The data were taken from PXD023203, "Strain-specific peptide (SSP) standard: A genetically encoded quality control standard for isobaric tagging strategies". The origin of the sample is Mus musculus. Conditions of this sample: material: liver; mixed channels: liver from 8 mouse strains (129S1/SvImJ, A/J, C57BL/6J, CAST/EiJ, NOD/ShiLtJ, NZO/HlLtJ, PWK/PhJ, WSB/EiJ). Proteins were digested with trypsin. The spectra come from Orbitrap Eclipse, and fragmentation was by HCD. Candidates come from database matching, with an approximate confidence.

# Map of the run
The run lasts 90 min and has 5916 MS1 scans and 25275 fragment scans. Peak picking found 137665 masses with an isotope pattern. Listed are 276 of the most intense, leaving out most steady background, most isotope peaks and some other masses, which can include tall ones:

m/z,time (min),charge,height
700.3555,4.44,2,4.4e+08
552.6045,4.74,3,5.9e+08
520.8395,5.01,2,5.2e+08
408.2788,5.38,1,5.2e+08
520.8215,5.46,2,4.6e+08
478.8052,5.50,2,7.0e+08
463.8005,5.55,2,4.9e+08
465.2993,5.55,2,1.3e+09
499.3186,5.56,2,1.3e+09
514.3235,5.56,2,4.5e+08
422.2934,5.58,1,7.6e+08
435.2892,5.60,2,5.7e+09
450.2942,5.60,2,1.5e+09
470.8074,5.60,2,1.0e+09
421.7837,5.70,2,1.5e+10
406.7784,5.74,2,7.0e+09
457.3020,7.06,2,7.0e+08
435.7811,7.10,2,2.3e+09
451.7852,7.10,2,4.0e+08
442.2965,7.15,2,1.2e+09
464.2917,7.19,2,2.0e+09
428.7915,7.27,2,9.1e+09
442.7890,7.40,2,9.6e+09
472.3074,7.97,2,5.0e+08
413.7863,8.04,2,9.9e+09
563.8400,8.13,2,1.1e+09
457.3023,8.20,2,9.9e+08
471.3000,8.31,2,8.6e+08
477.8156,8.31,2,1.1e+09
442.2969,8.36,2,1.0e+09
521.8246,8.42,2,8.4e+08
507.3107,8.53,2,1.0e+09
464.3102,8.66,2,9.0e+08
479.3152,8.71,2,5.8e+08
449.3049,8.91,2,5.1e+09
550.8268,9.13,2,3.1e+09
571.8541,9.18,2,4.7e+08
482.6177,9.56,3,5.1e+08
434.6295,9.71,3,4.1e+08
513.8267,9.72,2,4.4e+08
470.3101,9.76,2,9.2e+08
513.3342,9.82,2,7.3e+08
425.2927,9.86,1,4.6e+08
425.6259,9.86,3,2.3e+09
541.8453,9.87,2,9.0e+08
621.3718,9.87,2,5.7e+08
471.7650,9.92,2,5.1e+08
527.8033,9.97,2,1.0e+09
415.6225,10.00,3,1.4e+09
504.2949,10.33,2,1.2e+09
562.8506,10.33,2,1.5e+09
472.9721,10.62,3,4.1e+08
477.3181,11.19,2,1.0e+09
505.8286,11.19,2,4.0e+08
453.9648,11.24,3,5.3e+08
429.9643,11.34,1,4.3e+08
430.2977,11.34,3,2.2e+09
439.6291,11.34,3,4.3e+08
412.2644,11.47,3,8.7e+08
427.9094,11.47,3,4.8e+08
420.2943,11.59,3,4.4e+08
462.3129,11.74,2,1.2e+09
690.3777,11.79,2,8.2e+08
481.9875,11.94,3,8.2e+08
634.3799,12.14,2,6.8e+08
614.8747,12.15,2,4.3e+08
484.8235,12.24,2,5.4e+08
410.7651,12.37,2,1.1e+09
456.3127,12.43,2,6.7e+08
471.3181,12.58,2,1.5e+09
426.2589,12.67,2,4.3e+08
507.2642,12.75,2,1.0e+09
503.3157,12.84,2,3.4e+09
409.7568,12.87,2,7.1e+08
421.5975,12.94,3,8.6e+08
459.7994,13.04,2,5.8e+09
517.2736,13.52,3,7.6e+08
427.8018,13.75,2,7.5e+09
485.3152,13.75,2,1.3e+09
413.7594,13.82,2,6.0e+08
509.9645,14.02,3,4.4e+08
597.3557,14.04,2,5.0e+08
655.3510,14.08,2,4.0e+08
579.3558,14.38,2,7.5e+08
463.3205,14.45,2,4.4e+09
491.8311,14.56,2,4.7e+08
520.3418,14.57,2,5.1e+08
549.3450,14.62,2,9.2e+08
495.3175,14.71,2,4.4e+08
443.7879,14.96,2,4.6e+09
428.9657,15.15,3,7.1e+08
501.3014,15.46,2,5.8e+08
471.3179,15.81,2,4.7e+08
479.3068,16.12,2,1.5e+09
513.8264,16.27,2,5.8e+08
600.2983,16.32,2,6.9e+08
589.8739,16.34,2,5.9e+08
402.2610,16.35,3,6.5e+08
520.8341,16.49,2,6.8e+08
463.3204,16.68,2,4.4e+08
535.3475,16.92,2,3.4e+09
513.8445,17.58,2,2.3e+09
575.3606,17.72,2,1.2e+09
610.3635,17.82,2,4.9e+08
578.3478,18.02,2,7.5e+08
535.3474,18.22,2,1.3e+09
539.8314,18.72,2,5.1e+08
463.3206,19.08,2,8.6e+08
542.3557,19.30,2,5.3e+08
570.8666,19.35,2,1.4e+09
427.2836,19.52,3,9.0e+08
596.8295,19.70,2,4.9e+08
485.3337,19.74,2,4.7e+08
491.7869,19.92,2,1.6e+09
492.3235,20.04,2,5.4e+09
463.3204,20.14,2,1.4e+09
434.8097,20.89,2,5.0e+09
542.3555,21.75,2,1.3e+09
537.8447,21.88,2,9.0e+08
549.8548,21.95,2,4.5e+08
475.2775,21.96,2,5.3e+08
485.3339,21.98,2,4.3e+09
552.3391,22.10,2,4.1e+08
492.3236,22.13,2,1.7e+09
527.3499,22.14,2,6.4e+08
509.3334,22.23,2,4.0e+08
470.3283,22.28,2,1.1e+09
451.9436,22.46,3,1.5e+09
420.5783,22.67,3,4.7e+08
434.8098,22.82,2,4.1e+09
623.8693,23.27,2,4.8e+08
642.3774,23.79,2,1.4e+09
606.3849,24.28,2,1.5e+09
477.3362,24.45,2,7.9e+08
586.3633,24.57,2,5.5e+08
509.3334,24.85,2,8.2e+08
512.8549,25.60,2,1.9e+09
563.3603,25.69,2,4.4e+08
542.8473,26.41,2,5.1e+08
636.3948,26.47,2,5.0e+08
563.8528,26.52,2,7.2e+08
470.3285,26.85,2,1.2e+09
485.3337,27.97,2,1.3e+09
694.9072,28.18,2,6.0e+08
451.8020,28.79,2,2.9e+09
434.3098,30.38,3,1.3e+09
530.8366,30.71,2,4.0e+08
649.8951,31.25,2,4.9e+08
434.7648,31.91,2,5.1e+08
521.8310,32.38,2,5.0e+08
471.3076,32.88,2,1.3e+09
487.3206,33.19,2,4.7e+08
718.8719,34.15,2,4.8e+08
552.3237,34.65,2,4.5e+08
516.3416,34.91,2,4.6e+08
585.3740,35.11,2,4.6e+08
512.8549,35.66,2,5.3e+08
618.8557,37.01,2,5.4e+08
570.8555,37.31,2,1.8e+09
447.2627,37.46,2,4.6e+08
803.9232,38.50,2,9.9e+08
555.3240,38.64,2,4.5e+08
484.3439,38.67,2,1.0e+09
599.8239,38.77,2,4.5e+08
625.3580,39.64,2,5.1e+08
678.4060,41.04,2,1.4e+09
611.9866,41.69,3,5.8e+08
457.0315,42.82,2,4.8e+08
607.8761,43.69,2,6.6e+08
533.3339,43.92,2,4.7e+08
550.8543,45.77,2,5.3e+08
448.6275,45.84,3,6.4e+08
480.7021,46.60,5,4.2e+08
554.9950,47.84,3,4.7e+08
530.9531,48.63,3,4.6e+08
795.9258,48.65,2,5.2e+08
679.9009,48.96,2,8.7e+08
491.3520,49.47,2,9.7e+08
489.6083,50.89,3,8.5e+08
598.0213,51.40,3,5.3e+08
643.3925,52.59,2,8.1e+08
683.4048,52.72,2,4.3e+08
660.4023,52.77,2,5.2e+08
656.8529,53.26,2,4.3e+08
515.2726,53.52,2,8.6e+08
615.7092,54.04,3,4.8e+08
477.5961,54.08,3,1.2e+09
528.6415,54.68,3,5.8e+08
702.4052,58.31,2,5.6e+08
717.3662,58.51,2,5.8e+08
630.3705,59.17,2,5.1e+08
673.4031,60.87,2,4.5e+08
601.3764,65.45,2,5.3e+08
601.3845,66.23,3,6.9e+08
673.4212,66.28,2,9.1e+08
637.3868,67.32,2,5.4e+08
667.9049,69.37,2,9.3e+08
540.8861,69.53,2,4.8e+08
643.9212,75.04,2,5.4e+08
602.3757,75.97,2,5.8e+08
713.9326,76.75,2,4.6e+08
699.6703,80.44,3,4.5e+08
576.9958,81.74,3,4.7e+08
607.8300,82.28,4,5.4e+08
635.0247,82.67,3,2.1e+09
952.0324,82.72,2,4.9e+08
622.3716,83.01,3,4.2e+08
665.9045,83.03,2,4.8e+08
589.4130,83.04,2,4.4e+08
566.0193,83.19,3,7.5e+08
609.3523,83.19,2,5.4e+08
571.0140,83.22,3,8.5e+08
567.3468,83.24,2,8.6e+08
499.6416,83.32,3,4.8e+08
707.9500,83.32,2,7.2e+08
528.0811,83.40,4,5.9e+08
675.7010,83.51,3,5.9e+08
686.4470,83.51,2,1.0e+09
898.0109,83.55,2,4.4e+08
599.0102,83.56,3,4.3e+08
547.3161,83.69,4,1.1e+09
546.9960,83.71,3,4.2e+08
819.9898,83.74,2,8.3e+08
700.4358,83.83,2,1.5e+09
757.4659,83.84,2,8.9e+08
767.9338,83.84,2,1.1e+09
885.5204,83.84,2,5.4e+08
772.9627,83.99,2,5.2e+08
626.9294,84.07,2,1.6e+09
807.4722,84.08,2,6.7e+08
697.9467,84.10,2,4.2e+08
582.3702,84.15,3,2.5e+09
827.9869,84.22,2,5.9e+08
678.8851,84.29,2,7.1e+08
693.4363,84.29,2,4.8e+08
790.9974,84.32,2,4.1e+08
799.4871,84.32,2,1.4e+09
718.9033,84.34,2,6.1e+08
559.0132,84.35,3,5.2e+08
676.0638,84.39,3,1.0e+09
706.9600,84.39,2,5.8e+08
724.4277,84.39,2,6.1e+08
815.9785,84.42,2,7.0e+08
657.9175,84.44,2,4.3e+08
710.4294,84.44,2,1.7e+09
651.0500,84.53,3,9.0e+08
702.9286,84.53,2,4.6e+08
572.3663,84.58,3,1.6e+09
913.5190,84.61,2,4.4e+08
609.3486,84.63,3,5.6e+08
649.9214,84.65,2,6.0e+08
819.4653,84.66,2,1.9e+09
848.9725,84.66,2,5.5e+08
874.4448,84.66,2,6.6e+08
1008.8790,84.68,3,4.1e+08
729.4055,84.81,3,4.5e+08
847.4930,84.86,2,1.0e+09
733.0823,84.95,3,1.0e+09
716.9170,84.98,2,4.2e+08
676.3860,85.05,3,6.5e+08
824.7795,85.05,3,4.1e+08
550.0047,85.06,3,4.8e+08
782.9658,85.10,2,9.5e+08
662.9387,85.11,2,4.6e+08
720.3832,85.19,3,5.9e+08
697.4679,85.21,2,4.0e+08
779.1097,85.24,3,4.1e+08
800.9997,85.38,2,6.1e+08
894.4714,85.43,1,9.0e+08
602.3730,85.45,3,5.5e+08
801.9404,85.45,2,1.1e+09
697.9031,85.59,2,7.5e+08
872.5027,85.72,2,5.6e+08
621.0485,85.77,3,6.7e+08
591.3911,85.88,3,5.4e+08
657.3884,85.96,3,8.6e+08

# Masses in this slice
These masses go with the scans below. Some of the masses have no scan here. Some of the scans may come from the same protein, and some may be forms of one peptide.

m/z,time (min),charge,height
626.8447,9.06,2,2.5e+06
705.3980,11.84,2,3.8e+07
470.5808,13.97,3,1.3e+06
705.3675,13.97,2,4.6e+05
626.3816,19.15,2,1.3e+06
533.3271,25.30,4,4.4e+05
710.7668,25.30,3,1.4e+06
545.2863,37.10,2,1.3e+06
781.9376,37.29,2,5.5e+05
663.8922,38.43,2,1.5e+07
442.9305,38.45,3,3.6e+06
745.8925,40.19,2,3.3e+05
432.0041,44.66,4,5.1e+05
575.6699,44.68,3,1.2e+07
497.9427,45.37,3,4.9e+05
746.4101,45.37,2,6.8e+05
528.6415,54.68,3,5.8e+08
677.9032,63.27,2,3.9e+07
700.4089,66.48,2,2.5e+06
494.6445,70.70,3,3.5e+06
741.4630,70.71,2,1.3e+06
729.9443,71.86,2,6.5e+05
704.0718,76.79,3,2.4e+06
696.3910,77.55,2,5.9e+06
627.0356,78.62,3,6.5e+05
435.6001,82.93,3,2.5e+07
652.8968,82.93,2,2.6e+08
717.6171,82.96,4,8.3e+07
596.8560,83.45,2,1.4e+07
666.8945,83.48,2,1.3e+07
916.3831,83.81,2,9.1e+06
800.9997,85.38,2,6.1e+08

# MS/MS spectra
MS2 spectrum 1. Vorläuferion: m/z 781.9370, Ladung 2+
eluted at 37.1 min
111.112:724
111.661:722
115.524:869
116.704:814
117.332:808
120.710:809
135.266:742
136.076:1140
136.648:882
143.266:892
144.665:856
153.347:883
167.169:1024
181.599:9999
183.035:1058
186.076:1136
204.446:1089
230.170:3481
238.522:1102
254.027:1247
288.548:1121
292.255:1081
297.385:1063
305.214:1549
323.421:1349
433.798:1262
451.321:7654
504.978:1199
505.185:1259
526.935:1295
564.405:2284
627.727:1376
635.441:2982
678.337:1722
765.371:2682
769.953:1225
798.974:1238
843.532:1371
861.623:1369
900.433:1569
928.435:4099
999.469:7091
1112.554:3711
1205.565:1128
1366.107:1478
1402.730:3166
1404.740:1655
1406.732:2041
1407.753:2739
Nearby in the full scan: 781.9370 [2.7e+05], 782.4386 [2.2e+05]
Fragment assignments:
imm. Y 136.08
intact tag 305.21
y1 451.32
y2 564.41
y3 635.44
b4 678.34
b5 765.37
a6 900.43
b6 928.44
b7 999.47
b8 1112.55
Sequence: (tmtpro)-GS(fo)SNSYAIK(tmtpro) (tentative) or (tmtpro)-GSS(fo)NSYAIK(tmtpro) (tentative)
Localization is not certain.
Source protein: Small ribosomal subunit protein uS7 (Rps5, P97461)

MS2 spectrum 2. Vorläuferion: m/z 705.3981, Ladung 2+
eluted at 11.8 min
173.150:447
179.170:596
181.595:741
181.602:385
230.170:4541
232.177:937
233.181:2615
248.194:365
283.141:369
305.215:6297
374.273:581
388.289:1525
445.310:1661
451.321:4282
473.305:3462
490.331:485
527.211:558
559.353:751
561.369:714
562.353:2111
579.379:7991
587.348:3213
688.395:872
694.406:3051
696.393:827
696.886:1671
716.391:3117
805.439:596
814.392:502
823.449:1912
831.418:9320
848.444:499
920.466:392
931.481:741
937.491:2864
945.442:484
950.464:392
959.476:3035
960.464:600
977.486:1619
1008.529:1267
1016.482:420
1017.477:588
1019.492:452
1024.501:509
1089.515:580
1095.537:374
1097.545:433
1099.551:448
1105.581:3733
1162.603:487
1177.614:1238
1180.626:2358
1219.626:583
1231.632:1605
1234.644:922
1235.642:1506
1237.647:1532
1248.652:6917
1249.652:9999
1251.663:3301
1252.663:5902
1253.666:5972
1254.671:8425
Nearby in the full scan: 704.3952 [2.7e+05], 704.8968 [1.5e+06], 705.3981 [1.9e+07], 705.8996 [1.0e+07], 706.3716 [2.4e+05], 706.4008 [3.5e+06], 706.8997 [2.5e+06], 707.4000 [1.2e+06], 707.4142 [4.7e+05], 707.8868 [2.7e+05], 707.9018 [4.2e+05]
Fragment assignments:
intact tag 305.22
a1 374.27
a2 445.31
y1 451.32
b2 473.31
a3 559.35
y2-H2O 561.37
y2-NH3 562.35
y2 579.38
b3 587.35
a4 688.40
y3 694.41
precursor-H2O++ 696.39
precursor-NH3++ 696.89
b4 716.39
y4-H2O 805.44
b5-NH3 814.39
y4 823.45
b5 831.42
y5-NH3 920.47
a6 931.48
y5 937.49
b6 959.48
b6 M+1 960.46
y6 1008.53
Sequence: (tmtpro)-PANEDQK(tmtpro) (confident)
Source protein: 60 kDa heat shock protein, mitochondrial (Hspd1, P63038)

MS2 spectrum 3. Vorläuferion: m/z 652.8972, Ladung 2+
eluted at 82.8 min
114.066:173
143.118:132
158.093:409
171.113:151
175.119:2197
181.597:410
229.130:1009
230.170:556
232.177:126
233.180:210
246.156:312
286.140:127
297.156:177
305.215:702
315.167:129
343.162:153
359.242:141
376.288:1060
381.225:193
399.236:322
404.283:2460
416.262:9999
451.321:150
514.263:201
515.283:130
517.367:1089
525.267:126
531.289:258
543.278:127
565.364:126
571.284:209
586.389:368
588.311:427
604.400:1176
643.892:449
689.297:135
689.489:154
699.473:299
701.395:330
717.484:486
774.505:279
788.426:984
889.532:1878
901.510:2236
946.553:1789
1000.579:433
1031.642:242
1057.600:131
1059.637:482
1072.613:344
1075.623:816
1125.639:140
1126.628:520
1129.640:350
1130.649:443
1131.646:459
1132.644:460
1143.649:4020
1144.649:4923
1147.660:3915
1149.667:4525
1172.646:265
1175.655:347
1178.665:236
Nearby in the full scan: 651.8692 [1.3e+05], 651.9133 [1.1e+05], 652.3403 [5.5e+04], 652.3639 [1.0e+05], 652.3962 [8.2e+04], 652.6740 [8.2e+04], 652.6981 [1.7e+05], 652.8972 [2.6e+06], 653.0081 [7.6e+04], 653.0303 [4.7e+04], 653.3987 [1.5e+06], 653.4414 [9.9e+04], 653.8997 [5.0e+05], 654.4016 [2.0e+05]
Fragment assignments:
int IG-CO 143.12
y1-NH3 158.09
int IG 171.11
y1 175.12
y2-NH3 229.13
y2 246.16
int IGD 286.14
intact tag 305.22
int IGDG 343.16
y3 359.24
a1 376.29
y4-NH3 399.24
b1 404.28
y4 416.26
y5-NH3 514.26
b2 517.37
y5 531.29
y6-NH3 571.28
b3-H2O 586.39
y6 588.31
b3 604.40
precursor-H2O++ 643.89
a4 689.49
b4-H2O 699.47
y7 701.40
b4 717.48
b5 774.51
y8 788.43
b6 889.53
y9 901.51
b7 946.55
a8 1031.64
b8 1059.64
Sequence: (tmtpro)-VLSIGDGIAR (confident)
Source protein: ATP synthase F(1) complex subunit alpha, mitochondrial (Atp5f1a, Q03265)

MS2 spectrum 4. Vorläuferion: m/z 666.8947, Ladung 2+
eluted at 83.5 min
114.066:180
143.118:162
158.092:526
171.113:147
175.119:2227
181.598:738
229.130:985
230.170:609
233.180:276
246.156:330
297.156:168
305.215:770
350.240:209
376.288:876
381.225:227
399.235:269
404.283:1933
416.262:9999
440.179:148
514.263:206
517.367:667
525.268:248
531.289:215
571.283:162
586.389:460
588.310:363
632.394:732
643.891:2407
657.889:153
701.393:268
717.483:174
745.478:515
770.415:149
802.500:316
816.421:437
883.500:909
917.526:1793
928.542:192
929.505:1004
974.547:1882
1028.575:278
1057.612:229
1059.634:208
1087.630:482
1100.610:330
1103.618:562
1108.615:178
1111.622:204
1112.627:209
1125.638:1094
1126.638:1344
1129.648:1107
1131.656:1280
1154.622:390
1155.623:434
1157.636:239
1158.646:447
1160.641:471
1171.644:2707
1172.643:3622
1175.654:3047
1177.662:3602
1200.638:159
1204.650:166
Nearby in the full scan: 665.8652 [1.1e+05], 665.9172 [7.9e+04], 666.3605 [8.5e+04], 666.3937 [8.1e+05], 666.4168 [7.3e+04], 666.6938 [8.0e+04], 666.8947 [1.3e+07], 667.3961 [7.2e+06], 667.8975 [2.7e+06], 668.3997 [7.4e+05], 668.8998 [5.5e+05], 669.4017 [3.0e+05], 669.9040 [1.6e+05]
Relative to scan 3, this peptide measures about 27.99 Da heavier. The peaks in common include scan 3's b1, b2, y1, y2, y4, y5, y6 and y7. Shifted by that mass: that scan's b3 to 632.39, b4 to 745.48, b5 to 802.50, b6 to 917.53, b7 to 974.55.
Fragment assignments:
int IG-CO 143.12
y1-NH3 158.09
int IG 171.11
y1 175.12
y2-NH3 229.13
y2 246.16
intact tag 305.22
a1 376.29
y4-NH3 399.24
b1 404.28
y4 416.26
y5-NH3 514.26
b2 517.37
y5 531.29
y6-NH3 571.28
y6 588.31
b3 632.39
precursor-H2O++ 657.89
y7 701.39
a4 717.48
b4 745.48
b5 802.50
y8 816.42
b6 917.53
y9 929.51
b7 974.55
a8 1059.63
b8 1087.63
Sequence: (tmtpro)-VLS(fo)IGDGIAR (fairly confident)
Source protein: ATP synthase F(1) complex subunit alpha, mitochondrial (Atp5f1a, Q03265)

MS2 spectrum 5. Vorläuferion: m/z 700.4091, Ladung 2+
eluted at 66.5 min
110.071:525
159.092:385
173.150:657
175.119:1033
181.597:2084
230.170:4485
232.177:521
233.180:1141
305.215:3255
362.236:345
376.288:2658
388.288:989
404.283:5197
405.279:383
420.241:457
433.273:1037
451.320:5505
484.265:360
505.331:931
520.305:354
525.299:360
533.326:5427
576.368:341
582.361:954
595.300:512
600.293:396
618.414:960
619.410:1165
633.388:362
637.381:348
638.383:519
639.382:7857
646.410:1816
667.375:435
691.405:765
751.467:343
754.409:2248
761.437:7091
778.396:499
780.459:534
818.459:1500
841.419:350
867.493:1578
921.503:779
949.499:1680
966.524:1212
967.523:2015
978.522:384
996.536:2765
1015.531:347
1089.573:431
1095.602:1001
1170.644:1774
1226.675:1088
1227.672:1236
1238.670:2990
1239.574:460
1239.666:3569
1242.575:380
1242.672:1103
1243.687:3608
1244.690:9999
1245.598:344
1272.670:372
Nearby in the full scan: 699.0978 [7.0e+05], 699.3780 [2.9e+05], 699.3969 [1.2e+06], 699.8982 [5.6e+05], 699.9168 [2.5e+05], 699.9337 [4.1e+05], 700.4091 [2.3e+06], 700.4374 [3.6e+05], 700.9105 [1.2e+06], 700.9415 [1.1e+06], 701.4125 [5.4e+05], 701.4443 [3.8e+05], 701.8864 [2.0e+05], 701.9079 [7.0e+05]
Fragment assignments:
intact tag 305.22
a1 376.29
b1 404.28
y1 451.32
a2 505.33
b2 533.33
y2 582.36
a3 618.41
y3 639.38
b3 646.41
precursor-H2O++ 691.41
y4 754.41
b4 761.44
b5 818.46
y5 867.49
a6 921.50
b6 949.50
y6-H2O 978.52
y6 996.54
Sequence: (tmtpro)-VEIDGMK(tmtpro) (confident)
Source protein: Glutathione S-transferase A3 (Gsta3, P30115) (or a close relative)

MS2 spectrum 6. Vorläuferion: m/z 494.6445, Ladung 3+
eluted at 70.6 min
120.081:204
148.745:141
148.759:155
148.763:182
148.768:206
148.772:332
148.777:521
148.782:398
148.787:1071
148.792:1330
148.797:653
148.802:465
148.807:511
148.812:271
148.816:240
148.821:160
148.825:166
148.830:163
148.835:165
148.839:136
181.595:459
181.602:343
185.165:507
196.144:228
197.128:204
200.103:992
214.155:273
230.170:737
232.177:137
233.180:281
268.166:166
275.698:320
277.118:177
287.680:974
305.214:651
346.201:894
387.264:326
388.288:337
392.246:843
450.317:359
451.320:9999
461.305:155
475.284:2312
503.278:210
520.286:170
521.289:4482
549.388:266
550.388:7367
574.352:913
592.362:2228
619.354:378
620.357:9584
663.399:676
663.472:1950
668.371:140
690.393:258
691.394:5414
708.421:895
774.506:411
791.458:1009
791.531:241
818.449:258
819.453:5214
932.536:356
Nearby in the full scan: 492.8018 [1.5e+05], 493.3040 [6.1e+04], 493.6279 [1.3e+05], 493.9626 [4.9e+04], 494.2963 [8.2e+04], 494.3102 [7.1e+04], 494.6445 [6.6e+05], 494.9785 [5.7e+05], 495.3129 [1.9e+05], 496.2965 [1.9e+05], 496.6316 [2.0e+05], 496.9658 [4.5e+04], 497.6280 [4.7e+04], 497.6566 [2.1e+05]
Fragment assignments:
int AQ 200.10
y2++ 275.70
intact tag 305.21
b1 392.25
y1 451.32
b2-H2O 503.28
b2 521.29
y2 550.39
a3 592.36
b3 620.36
a4 663.40
y3 663.47
b4 691.39
y4-NH3 774.51
a5 791.46
y4 791.53
b5 819.45
b6 932.54
Sequence: (tmtpro)-ST(fo)VAQLVK(tmtpro) (fairly confident)
Source protein: ATP synthase F(1) complex subunit alpha, mitochondrial (Atp5f1a, Q03265)

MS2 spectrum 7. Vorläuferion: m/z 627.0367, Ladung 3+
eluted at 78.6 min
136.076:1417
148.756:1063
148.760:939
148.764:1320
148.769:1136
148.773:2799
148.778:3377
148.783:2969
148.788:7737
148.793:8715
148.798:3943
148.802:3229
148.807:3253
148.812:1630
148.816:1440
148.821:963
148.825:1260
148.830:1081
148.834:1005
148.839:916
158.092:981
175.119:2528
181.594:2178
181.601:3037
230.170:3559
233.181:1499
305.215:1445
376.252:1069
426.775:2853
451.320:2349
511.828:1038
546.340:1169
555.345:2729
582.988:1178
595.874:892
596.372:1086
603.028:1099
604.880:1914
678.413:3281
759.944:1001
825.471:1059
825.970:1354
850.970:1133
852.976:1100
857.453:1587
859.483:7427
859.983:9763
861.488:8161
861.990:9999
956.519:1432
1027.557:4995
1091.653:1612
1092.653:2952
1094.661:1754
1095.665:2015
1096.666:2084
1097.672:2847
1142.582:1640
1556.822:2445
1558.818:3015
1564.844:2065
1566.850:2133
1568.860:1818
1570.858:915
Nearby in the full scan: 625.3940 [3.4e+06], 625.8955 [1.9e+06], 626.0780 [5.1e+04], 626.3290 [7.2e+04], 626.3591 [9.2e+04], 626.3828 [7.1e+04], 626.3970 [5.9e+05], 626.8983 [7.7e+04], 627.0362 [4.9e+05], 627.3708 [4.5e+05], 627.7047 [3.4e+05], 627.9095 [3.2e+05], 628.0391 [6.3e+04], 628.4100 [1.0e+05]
Fragment assignments:
imm. Y 136.08
y1-NH3 158.09
y1 175.12
intact tag 305.22
b2++ 426.78
b4++ 511.83
b5-H2O++ 546.34
b5++ 555.35
b6-H2O++ 595.87
b6-H2O++ M+1 596.37
b6++ 604.88
b7++ 678.41
b8++ 759.94
y7 857.45
y8 956.52
y9 1027.56
b5-NH3 1092.65
y10 1142.58
Sequence: (tmtpro)-K(tmtpro)DAVSVFYVSR (confident)
Source protein: Long-chain fatty acid transport protein 2 (Slc27a2, O35488)

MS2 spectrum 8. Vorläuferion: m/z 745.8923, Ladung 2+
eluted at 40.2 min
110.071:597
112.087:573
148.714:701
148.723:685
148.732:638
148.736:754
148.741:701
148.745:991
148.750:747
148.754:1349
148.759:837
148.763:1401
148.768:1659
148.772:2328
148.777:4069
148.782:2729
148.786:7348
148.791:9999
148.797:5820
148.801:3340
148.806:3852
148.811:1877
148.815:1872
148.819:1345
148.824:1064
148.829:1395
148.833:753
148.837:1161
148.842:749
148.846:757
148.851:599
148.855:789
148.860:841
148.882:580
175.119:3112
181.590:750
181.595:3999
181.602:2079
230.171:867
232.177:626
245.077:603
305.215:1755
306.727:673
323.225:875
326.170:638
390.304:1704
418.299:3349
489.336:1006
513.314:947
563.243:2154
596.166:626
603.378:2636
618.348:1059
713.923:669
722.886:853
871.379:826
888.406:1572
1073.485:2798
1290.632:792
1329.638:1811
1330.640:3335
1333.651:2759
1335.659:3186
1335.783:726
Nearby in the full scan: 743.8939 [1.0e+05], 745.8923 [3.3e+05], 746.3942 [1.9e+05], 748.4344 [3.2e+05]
Fragment assignments: no assignments
Sequence: unknown

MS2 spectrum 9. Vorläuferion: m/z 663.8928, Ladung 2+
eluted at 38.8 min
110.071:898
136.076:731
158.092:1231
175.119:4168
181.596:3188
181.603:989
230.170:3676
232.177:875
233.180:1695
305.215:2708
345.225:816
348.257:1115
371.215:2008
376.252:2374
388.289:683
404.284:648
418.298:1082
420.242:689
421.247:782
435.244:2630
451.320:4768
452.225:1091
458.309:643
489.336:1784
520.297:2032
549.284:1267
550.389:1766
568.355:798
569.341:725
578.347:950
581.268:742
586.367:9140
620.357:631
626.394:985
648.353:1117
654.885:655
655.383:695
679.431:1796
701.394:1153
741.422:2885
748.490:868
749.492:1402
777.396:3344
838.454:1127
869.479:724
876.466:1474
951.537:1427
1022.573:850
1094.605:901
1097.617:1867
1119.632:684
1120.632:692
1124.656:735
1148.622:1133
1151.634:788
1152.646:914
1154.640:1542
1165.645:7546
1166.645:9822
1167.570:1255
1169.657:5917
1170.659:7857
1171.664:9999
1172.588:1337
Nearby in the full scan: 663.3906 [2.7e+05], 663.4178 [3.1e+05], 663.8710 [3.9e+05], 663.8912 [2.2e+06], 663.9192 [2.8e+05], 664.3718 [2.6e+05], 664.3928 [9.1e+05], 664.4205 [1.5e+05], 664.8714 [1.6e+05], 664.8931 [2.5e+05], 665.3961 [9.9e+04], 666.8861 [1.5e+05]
Fragment assignments:
imm. H 110.07
y1-NH3 158.09
y1 175.12
intact tag 305.22
y3 345.23
a1 348.26
b4++ 371.22
b1 376.25
b5++ 435.24
y4 458.31
b2 489.34
b7++ 520.30
y5-NH3 569.34
y5 586.37
b3 626.39
precursor-H2O++ 654.89
precursor-NH3++ 655.38
y6 701.39
b4 741.42
y7 838.45
b5 869.48
y8 951.54
Sequence: (tmtpro)-ALHDQLGLR (confident)
Source protein: Long-chain fatty acid transport protein 2 (Slc27a2, O35488)

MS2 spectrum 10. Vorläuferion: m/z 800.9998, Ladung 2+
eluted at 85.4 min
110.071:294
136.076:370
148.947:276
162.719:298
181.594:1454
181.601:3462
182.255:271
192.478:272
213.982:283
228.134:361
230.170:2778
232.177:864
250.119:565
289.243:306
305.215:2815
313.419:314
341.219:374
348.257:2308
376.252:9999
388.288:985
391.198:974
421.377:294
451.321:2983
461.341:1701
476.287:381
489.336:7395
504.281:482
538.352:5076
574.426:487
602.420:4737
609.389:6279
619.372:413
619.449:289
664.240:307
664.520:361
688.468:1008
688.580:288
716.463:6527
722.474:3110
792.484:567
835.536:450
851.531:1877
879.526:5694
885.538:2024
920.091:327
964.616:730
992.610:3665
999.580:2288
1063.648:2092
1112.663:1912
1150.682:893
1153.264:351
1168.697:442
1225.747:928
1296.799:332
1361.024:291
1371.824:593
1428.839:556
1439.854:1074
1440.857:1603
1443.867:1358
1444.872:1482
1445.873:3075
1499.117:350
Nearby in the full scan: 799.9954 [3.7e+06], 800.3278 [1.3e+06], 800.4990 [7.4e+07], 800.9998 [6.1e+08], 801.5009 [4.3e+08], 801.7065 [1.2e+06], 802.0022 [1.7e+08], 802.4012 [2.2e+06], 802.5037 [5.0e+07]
Fragment assignments:
imm. Y 136.08
int LN 228.13
intact tag 305.22
int ILN 341.22
a1 348.26
b1 376.25
int LNY 391.20
y1 451.32
a2 461.34
b2 489.34
int ILNY 504.28
y2 538.35
a3 574.43
b3 602.42
y3 609.39
a4 688.47
b4 716.46
y4 722.47
precursor-NH3++ 792.48
a5 851.53
b5 879.53
y5 885.54
a6 964.62
b6 992.61
y6 999.58
b7 1063.65
y7 1112.66
b8 1150.68
y8 1225.75
Sequence: (tmtpro)-AILNYIASK(tmtpro) (confident)
Source protein: Glutathione S-transferase A3 (Gsta3, P30115)

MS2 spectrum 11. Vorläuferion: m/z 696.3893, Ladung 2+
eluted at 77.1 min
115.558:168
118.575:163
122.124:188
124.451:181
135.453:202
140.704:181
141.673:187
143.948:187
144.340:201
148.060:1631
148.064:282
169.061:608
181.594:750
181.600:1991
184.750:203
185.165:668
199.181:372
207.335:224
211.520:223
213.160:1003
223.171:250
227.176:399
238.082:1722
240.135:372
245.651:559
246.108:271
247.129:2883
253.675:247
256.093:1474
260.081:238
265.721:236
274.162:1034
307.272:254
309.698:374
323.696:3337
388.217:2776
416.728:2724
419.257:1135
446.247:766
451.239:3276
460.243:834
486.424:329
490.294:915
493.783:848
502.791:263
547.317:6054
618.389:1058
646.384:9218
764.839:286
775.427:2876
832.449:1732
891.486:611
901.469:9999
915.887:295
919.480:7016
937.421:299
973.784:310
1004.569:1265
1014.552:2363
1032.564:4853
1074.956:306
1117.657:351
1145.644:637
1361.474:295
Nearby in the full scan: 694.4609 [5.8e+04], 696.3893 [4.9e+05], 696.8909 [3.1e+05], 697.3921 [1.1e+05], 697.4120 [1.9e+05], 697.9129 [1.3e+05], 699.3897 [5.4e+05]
Fragment assignments:
y1 148.06
int IV-CO 185.17
int LI-CO 199.18
int IV 213.16
int LI 227.18
y2 247.13
b1 419.26
b2 490.29
b3 547.32
a4 618.39
b4 646.38
b5 775.43
b6 832.45
a7 891.49
b7-H2O 901.47
b7 919.48
a8 1004.57
b8-H2O 1014.55
b8 1032.56
a9 1117.66
b9 1145.64
Sequence: (tmtpro)-NAGVEGSLIVE (confident)
Source protein: 60 kDa heat shock protein, mitochondrial (Hspd1, P63038)

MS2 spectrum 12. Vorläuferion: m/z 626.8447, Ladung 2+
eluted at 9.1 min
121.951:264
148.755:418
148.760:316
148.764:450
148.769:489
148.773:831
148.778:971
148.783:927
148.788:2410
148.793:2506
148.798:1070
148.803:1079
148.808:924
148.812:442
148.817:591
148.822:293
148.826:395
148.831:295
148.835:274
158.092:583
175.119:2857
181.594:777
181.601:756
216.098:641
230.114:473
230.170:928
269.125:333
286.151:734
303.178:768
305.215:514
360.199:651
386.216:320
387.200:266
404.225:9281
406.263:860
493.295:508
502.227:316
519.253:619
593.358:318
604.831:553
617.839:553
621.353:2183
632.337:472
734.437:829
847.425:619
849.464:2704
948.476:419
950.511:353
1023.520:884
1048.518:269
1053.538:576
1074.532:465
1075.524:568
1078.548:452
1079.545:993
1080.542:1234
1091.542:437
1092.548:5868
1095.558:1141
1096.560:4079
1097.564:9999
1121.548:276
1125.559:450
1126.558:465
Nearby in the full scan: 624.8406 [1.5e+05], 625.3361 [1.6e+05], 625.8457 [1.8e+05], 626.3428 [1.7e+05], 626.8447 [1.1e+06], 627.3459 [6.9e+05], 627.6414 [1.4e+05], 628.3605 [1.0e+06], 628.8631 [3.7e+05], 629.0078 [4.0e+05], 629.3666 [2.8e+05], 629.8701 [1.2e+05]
Fragment assignments:
y1-NH3 158.09
y1 175.12
y2-NH3 286.15
y2 303.18
intact tag 305.22
y3-H2O 386.22
y3-NH3 387.20
y3 404.23
b1 406.26
b2 493.30
y4-NH3 502.23
y4 519.25
a3 593.36
precursor-H2O++ 617.84
b3 621.35
y5 632.34
b4 734.44
y7 847.43
b5 849.46
b6 950.51
Sequence: (tmtpro)-TSQIDTQR (confident)
Source protein: THO complex subunit 4 (Alyref, O08583)

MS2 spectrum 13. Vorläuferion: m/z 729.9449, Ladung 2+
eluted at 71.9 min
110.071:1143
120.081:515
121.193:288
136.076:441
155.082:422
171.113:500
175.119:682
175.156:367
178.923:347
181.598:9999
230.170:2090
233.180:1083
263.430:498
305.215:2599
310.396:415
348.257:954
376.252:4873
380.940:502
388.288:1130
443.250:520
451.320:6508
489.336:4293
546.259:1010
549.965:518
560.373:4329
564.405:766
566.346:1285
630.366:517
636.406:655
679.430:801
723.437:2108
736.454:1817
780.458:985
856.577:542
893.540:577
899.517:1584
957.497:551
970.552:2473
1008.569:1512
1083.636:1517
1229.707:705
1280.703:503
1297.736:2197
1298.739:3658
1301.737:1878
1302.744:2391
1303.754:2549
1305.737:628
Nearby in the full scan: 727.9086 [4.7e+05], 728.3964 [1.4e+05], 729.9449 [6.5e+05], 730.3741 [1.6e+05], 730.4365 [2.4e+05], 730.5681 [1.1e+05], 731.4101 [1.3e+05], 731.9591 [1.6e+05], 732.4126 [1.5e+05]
Fragment assignments:
imm. Y 136.08
int GL 171.11
intact tag 305.22
a1 348.26
b1 376.25
y1 451.32
b2 489.34
b3 560.37
y2 566.35
y3 679.43
b4 723.44
y4 736.45
b5 780.46
b6 893.54
y5 899.52
y6 970.55
b7 1008.57
y7 1083.64
Sequence: (tmtpro)-ALAYGLDK(tmtpro) (leaning) or (tmtpro)-AIAYGLDK(tmtpro) (doubtful)
Mass alone cannot separate the I and L versions.
Source protein: Stress-70 protein, mitochondrial (Hspa9, P38647) (or a close relative)

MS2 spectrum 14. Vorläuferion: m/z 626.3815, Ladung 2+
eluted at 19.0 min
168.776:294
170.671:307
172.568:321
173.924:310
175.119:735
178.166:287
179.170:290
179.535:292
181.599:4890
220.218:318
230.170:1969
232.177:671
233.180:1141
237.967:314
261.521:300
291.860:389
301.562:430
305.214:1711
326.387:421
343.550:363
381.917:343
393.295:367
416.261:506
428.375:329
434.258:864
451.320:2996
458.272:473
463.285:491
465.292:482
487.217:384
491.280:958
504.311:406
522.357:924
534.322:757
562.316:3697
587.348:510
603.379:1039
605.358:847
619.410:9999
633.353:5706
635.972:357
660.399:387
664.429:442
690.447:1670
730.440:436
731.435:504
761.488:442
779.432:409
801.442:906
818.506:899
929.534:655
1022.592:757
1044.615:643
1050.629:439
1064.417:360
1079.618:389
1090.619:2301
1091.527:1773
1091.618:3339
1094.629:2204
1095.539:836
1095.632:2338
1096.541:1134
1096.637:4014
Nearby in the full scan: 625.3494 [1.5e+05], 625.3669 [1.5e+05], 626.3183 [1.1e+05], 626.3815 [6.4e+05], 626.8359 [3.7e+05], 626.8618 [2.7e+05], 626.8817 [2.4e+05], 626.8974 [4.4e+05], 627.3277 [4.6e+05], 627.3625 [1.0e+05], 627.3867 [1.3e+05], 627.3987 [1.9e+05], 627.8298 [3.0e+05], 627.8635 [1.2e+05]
Fragment assignments:
intact tag 305.21
b1 434.26
y1 451.32
a2 463.29
b2 491.28
y2 522.36
a3 534.32
b3 562.32
a4 605.36
y3 619.41
b4 633.35
y4 690.45
y5 761.49
b6 801.44
y6 818.51
Sequence: (tmtpro)-T(fo)GAAPAK(tmtpro) (fairly confident)
Source protein: Dihydrolipoyllysine-residue succinyltransferase component of 2-oxoglutarate dehydrogenase complex, mitochondrial (Dlst, Q9D2G2)

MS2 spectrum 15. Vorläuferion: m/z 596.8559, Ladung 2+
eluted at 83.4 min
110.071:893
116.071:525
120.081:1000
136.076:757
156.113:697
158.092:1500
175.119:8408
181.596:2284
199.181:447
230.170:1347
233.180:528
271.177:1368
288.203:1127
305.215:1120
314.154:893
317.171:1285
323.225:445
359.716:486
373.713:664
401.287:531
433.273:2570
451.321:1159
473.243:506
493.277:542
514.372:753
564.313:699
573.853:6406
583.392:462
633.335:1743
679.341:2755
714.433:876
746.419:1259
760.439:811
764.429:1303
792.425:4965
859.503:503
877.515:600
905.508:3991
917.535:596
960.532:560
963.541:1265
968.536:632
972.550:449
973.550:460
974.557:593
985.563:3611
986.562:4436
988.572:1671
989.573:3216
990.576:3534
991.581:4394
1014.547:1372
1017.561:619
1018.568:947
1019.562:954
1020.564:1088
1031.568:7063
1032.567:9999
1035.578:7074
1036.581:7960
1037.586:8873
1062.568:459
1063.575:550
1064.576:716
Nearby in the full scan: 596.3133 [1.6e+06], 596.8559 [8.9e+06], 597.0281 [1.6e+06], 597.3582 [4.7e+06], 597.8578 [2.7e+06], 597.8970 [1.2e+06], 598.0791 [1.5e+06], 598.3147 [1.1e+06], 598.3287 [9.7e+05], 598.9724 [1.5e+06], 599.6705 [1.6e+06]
Fragment assignments:
y1-NH3 158.09
y1 175.12
y2-NH3 271.18
y2 288.20
intact tag 305.22
y3 401.29
b1 433.27
int MS(fo)LL 473.24
y4 514.37
b2 564.31
b3 679.34
y6 760.44
a4 764.43
b4 792.43
a5 877.52
b5 905.51
Sequence: (tmtpro)-QMS(fo)LLLR (fairly confident)
Source protein: ATP synthase F(1) complex subunit alpha, mitochondrial (Atp5f1a, Q03265)

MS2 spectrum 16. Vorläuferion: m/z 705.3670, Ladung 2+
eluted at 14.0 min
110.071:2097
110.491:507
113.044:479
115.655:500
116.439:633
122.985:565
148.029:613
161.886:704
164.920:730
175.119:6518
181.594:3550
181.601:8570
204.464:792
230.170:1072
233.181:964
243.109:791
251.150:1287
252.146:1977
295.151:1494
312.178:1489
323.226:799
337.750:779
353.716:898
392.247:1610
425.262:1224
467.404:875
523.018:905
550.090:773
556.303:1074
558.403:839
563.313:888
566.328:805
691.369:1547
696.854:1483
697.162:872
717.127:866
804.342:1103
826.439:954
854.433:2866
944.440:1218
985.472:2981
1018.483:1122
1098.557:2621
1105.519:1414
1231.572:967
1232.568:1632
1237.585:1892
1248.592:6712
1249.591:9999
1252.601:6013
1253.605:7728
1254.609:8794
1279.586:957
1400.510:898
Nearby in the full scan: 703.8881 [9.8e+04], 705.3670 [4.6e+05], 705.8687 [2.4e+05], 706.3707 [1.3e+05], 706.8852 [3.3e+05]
Fragment assignments:
imm. H 110.07
y1 175.12
y2-NH3 295.15
y2 312.18
b1 392.25
y3 425.26
y4 556.30
b3 563.31
b4 691.37
precursor-NH3++ 696.85
a5 826.44
b5 854.43
y7-NH3 944.44
b6 985.47
y8 1018.48
b7 1098.56
Sequence: (tmtpro)-SGNQYMLHR (confident)
Source protein: Kininogen-1 (Kng1, O08677)

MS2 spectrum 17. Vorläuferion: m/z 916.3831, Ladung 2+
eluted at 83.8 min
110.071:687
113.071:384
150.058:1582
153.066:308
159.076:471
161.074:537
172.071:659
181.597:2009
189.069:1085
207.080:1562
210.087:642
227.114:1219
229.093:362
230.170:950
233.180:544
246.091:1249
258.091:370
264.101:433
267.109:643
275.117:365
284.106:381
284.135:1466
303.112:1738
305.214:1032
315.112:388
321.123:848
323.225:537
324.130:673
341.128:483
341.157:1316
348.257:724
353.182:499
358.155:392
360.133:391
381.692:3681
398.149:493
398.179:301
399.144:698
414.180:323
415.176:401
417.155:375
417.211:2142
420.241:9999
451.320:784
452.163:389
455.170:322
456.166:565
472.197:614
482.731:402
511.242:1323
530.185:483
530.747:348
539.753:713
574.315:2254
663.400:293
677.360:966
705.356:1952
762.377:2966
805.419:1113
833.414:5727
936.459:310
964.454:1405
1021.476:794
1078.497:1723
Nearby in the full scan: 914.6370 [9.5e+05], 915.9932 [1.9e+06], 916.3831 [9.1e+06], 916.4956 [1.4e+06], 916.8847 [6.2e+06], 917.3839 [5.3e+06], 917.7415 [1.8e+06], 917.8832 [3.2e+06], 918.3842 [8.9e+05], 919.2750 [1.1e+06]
Fragment assignments:
y1 150.06
int GGG 172.07
y2-H2O 189.07
y2 207.08
y3-H2O 246.09
y3 264.10
y4-H2O 303.11
intact tag 305.21
y4 321.12
int PGMGA 414.18
b1 420.24
y5 452.16
b3 574.32
a4 677.36
b4 705.36
b5 762.38
a6 805.42
b6 833.41
a7 936.46
b7 964.45
b8 1021.48
b9 1078.50
Sequence: (tmtpro)-DPGMGAMGGMGGGMGGGM (confident)
Source protein: 60 kDa heat shock protein, mitochondrial (Hspd1, P63038)

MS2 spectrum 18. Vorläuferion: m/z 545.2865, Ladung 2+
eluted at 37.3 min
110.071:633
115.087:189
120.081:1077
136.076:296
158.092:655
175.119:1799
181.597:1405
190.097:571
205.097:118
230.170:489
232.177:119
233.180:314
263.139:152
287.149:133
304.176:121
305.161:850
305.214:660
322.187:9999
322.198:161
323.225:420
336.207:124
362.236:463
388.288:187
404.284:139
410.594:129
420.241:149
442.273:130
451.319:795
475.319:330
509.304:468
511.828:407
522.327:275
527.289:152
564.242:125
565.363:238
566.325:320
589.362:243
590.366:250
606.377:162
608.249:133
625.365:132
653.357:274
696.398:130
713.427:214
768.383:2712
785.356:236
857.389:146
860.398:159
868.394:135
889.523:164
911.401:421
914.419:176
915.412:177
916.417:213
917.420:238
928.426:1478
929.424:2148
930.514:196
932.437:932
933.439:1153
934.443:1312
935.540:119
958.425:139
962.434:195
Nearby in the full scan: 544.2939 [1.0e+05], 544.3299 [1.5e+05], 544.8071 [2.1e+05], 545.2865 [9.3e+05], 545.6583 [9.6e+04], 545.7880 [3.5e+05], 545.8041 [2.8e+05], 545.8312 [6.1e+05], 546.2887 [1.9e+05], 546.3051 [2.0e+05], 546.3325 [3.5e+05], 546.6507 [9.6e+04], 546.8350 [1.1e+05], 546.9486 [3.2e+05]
Fragment assignments:
imm. F 120.08
y1-NH3 158.09
y1 175.12
int FG 205.10
y2-H2O 304.18
y2-NH3 305.16
intact tag 305.21
y2 322.19
b1 362.24
b2 509.30
y5-NH3 564.24
b3 566.33
a4 625.37
b4 653.36
b5 768.38
Sequence: (tmtpro)-GFGSDFR (fairly confident)
Source protein: Beta-hexosaminidase subunit beta (Hexb, P20060)

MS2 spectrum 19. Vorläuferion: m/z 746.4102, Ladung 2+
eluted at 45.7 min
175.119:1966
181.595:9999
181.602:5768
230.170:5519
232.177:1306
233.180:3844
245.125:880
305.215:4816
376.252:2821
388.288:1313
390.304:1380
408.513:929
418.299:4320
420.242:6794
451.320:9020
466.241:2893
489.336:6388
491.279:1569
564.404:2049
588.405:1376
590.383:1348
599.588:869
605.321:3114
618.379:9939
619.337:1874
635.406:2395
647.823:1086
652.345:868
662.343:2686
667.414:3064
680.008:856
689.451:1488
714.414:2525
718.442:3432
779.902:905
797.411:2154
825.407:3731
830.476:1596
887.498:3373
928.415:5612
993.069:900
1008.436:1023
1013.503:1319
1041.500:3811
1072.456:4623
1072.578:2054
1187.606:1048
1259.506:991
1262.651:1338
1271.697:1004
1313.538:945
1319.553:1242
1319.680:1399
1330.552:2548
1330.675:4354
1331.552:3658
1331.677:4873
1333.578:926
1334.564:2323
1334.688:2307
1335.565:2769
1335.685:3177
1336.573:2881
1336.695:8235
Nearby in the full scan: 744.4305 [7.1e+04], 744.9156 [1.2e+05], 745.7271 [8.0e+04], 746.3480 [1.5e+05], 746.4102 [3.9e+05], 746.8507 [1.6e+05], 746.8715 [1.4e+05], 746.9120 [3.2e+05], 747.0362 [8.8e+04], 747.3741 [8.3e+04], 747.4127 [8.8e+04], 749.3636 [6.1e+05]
Fragment assignments:
intact tag 305.22
b1 420.24
y1 451.32
b2 491.28
y2 564.40
b3 605.32
b4 662.34
y3 667.41
a5 797.41
b5 825.41
y4 830.48
y5 887.50
b6 928.42
a7 1013.50
b7 1041.50
y7 1072.58
Sequence: (tmtpro)-DANGYCIK(tmtpro) (confident)
Source protein: Long-chain fatty acid transport protein 2 (Slc27a2, O35488)

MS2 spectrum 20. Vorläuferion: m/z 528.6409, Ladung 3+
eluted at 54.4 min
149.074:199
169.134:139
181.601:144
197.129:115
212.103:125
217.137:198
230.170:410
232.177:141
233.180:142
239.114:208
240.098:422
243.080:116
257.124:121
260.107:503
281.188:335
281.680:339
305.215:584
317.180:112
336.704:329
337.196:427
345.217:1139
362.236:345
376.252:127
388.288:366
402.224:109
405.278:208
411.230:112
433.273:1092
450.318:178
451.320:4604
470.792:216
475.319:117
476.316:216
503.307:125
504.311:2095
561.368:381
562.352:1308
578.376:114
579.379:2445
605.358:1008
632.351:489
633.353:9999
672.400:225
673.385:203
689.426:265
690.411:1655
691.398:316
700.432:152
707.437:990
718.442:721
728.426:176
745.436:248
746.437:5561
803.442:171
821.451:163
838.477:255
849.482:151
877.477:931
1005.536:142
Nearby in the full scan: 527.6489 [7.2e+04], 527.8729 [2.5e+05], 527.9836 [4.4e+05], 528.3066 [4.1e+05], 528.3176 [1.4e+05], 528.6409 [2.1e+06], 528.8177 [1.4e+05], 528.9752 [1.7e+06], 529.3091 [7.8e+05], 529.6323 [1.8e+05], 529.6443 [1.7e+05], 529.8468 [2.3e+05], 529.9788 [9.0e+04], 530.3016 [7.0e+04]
Fragment assignments:
int QQ 257.12
int MQ 260.11
y2-NH3++ 281.68
intact tag 305.22
b1 362.24
a2 405.28
y4-NH3++ 411.23
b2 433.27
y1 451.32
a3 476.32
b3 504.31
y2-H2O 561.37
y2-NH3 562.35
y2 579.38
a4 605.36
b4 633.35
y3-H2O 689.43
y3-NH3 690.41
y3 707.44
a5 718.44
b5-H2O 728.43
b5 746.44
y4-NH3 821.45
y4 838.48
a6 849.48
b6 877.48
b7 1005.54
Sequence: (tmtpro)-GAAELMQQK(tmtpro) (confident)
Source protein: Betaine--homocysteine S-methyltransferase 1 (Bhmt, O35490)

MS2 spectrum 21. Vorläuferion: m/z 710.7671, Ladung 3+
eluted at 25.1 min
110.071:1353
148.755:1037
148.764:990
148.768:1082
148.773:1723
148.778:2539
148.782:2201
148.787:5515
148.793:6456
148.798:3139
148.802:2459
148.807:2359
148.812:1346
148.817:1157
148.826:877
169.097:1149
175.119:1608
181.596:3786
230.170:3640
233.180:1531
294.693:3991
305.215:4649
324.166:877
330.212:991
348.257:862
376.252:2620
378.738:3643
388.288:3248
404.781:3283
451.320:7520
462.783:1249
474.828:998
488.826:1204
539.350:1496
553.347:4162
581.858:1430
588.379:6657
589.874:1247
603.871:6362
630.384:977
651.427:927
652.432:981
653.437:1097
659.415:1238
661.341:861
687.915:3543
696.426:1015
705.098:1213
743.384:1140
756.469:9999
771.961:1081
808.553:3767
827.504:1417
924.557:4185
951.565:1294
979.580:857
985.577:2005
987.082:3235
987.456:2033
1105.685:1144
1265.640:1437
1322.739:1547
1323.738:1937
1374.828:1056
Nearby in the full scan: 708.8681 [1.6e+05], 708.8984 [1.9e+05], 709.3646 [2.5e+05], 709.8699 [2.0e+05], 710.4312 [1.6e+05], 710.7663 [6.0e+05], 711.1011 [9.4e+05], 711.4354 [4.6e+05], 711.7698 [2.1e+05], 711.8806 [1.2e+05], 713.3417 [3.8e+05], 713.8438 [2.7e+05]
Fragment assignments:
imm. H 110.07
int PA 169.10
y2++ 294.69
intact tag 305.22
y3++ 330.21
a1 348.26
b1 376.25
y4++ 378.74
b2++ 404.78
y1 451.32
y6++ 462.78
b4++ 488.83
b5++ 553.35
y2 588.38
b6++ 603.87
y3 659.42
b8++ 687.92
precursor-NH3+++ 705.10
y4 756.47
b10++ 771.96
b2 808.55
y5 827.50
y6 924.56
b5 1105.69
y10 1322.74
y10 M+1 1323.74
b8 1374.83
Sequence: (tmtpro)-AK(tmtpro)PAETPAPAHK(tmtpro) (confident)
Source protein: Dihydrolipoyllysine-residue succinyltransferase component of 2-oxoglutarate dehydrogenase complex, mitochondrial (Dlst, Q9D2G2)

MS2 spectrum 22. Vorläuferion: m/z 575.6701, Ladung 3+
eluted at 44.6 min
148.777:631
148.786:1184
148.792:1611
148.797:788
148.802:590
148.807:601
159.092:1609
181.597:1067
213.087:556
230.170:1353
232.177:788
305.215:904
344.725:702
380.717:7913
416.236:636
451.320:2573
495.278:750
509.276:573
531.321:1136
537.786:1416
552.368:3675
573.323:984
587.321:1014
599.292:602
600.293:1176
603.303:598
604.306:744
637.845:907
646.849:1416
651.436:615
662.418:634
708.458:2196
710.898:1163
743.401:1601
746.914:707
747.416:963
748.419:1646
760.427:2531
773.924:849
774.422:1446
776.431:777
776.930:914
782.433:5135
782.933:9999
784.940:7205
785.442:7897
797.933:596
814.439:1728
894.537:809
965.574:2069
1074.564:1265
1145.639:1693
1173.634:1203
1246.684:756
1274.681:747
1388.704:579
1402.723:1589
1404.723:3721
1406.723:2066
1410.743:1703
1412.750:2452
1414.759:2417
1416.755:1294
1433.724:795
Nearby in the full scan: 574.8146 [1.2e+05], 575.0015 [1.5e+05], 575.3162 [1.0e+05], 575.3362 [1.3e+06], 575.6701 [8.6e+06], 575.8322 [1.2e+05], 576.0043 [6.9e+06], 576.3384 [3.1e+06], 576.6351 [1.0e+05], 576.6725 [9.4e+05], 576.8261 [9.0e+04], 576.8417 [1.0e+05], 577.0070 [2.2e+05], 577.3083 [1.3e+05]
Fragment assignments:
imm. W 159.09
intact tag 305.22
b4++ 380.72
b5++ 416.24
y1 451.32
b6++ 509.28
b2-NH3 531.32
b7++ 537.79
y2 552.37
b8++ 587.32
b9++ 637.85
y3 651.44
y4 708.46
b4-NH3 743.40
b4 760.43
b5-NH3 814.44
y5 894.54
y6 965.57
b7 1074.56
a8 1145.64
b8 1173.63
a9 1246.68
b9 1274.68
Sequence: (tmtpro)-SRPDAWGVTK(tmtpro) (confident)
Source protein: Betaine--homocysteine S-methyltransferase 1 (Bhmt, O35490)

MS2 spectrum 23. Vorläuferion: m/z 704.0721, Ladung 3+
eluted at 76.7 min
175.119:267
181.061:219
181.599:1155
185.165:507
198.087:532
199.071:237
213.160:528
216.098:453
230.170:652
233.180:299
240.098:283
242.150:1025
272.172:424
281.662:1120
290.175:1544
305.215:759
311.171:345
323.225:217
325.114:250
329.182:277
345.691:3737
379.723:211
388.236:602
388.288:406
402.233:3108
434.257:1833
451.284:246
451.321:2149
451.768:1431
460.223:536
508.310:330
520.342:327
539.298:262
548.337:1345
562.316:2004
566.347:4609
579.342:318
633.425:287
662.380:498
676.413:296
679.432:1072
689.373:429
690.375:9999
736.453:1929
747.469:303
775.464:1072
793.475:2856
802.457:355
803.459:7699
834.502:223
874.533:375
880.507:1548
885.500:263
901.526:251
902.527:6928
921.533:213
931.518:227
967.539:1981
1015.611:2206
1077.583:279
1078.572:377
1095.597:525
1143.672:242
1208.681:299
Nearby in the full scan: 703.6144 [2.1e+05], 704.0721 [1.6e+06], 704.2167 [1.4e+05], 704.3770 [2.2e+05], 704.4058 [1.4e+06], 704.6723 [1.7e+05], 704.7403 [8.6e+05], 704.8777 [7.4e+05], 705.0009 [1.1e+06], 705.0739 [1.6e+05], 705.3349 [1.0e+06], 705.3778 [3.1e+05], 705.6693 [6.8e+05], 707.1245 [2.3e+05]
Fragment assignments:
int IV-CO 185.17
int QS-H2O 198.09
int IV 213.16
int QS 216.10
int QI 242.15
intact tag 305.22
int IQS-H2O 311.17
int IQS 329.18
y5-H2O++ 388.24
b1 434.26
y1 451.32
y8-H2O++ 539.30
y2-H2O 548.34
b2 562.32
y2 566.35
a3 662.38
y3 679.43
b3 690.38
y4 736.45
y5-H2O 775.46
y5 793.48
b4 803.46
a5 874.53
y6 880.51
b5-NH3 885.50
b5 902.53
y7 967.54
b6 1015.61
y8-H2O 1077.58
y8-NH3 1078.57
y8 1095.60
b7 1143.67
y9 1208.68
Sequence: (tmtpro)-EQQIVIQSSGGLS(fo)K(tmtpro) (fairly confident)
Source protein: Stress-70 protein, mitochondrial (Hspa9, P38647)

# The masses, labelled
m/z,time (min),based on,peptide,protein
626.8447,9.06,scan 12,(tmtpro)-TSQIDTQR,Alyref
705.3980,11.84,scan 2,(tmtpro)-PANEDQK(tmtpro),Hspd1
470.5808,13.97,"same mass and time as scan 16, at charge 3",(tmtpro)-SGNQYMLHR,Kng1
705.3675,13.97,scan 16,(tmtpro)-SGNQYMLHR,Kng1
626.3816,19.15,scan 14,(tmtpro)-T(fo)GAAPAK(tmtpro),Dlst
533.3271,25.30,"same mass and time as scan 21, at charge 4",(tmtpro)-AK(tmtpro)PAETPAPAHK(tmtpro),Dlst
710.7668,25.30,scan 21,(tmtpro)-AK(tmtpro)PAETPAPAHK(tmtpro),Dlst
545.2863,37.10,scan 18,(tmtpro)-GFGSDFR,Hexb
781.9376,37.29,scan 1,(tmtpro)-GS(fo)SNSYAIK(tmtpro) (site uncertain),Rps5
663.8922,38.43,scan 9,(tmtpro)-ALHDQLGLR,Slc27a2
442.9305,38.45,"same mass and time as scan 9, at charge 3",(tmtpro)-ALHDQLGLR,Slc27a2
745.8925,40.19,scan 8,not assigned,-
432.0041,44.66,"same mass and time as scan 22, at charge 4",(tmtpro)-SRPDAWGVTK(tmtpro),Bhmt
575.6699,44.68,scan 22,(tmtpro)-SRPDAWGVTK(tmtpro),Bhmt
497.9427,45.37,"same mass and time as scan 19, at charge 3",(tmtpro)-DANGYCIK(tmtpro),Slc27a2
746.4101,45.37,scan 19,(tmtpro)-DANGYCIK(tmtpro),Slc27a2
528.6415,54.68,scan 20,(tmtpro)-GAAELMQQK(tmtpro),Bhmt
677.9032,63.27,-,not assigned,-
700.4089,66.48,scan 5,(tmtpro)-VEIDGMK(tmtpro),Gsta3 (or a close relative)
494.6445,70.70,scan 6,(tmtpro)-ST(fo)VAQLVK(tmtpro),Atp5f1a
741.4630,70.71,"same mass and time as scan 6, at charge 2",(tmtpro)-ST(fo)VAQLVK(tmtpro),Atp5f1a
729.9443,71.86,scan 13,(tmtpro)-ALAYGLDK(tmtpro) (I or L uncertain),Hspa9 (or a close relative)
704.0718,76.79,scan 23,(tmtpro)-EQQIVIQSSGGLS(fo)K(tmtpro),Hspa9
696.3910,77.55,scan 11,(tmtpro)-NAGVEGSLIVE,Hspd1
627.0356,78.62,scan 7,(tmtpro)-K(tmtpro)DAVSVFYVSR,Slc27a2
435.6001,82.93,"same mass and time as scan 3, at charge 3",(tmtpro)-VLSIGDGIAR,Atp5f1a
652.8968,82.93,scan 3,(tmtpro)-VLSIGDGIAR,Atp5f1a
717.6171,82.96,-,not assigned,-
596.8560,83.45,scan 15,(tmtpro)-QMS(fo)LLLR,Atp5f1a
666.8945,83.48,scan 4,(tmtpro)-VLS(fo)IGDGIAR,Atp5f1a
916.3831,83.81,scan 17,(tmtpro)-DPGMGAMGGMGGGMGGGM,Hspd1
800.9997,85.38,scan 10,(tmtpro)-AILNYIASK(tmtpro),Gsta3

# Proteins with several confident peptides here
- Scans 2, 11 and 17: 3 peptides of 60 kDa heat shock protein, mitochondrial (Hspd1, P63038). These scans cover residues 456-462, 482-492 and 555-572 of its 573 residues.
- Scans 3, 4, 6 and 15: 3 peptides of ATP synthase F(1) complex subunit alpha, mitochondrial (Atp5f1a, Q03265). These scans cover residues 74-83, 254-261 and 323-329 of its 553 residues.
- Scans 5 and 10: 2 peptides of Glutathione S-transferase A3 (Gsta3, P30115). These scans cover residues 58-64 and 70-78 of its 221 residues. 1 of the peptides could also come from a close relative.
- Scans 7, 9 and 19: 3 peptides of Long-chain fatty acid transport protein 2 (Slc27a2, O35488). These scans cover residues 94-102, 174-184 and 409-416 of its 620 residues.
- Scans 13 and 23: 2 peptides of Stress-70 protein, mitochondrial (Hspa9, P38647). These scans cover residues 227-234 and 542-555 of its 679 residues. 1 of the peptides could also come from a close relative.
- Scans 14 and 21: 2 peptides of Dihydrolipoyllysine-residue succinyltransferase component of 2-oxoglutarate dehydrogenase complex, mitochondrial (Dlst, Q9D2G2). These scans cover residues 147-165 of its 454 residues.
- Scans 20 and 22: 2 peptides of Betaine--homocysteine S-methyltransferase 1 (Bhmt, O35490). These scans cover residues 368-386 of its 407 residues.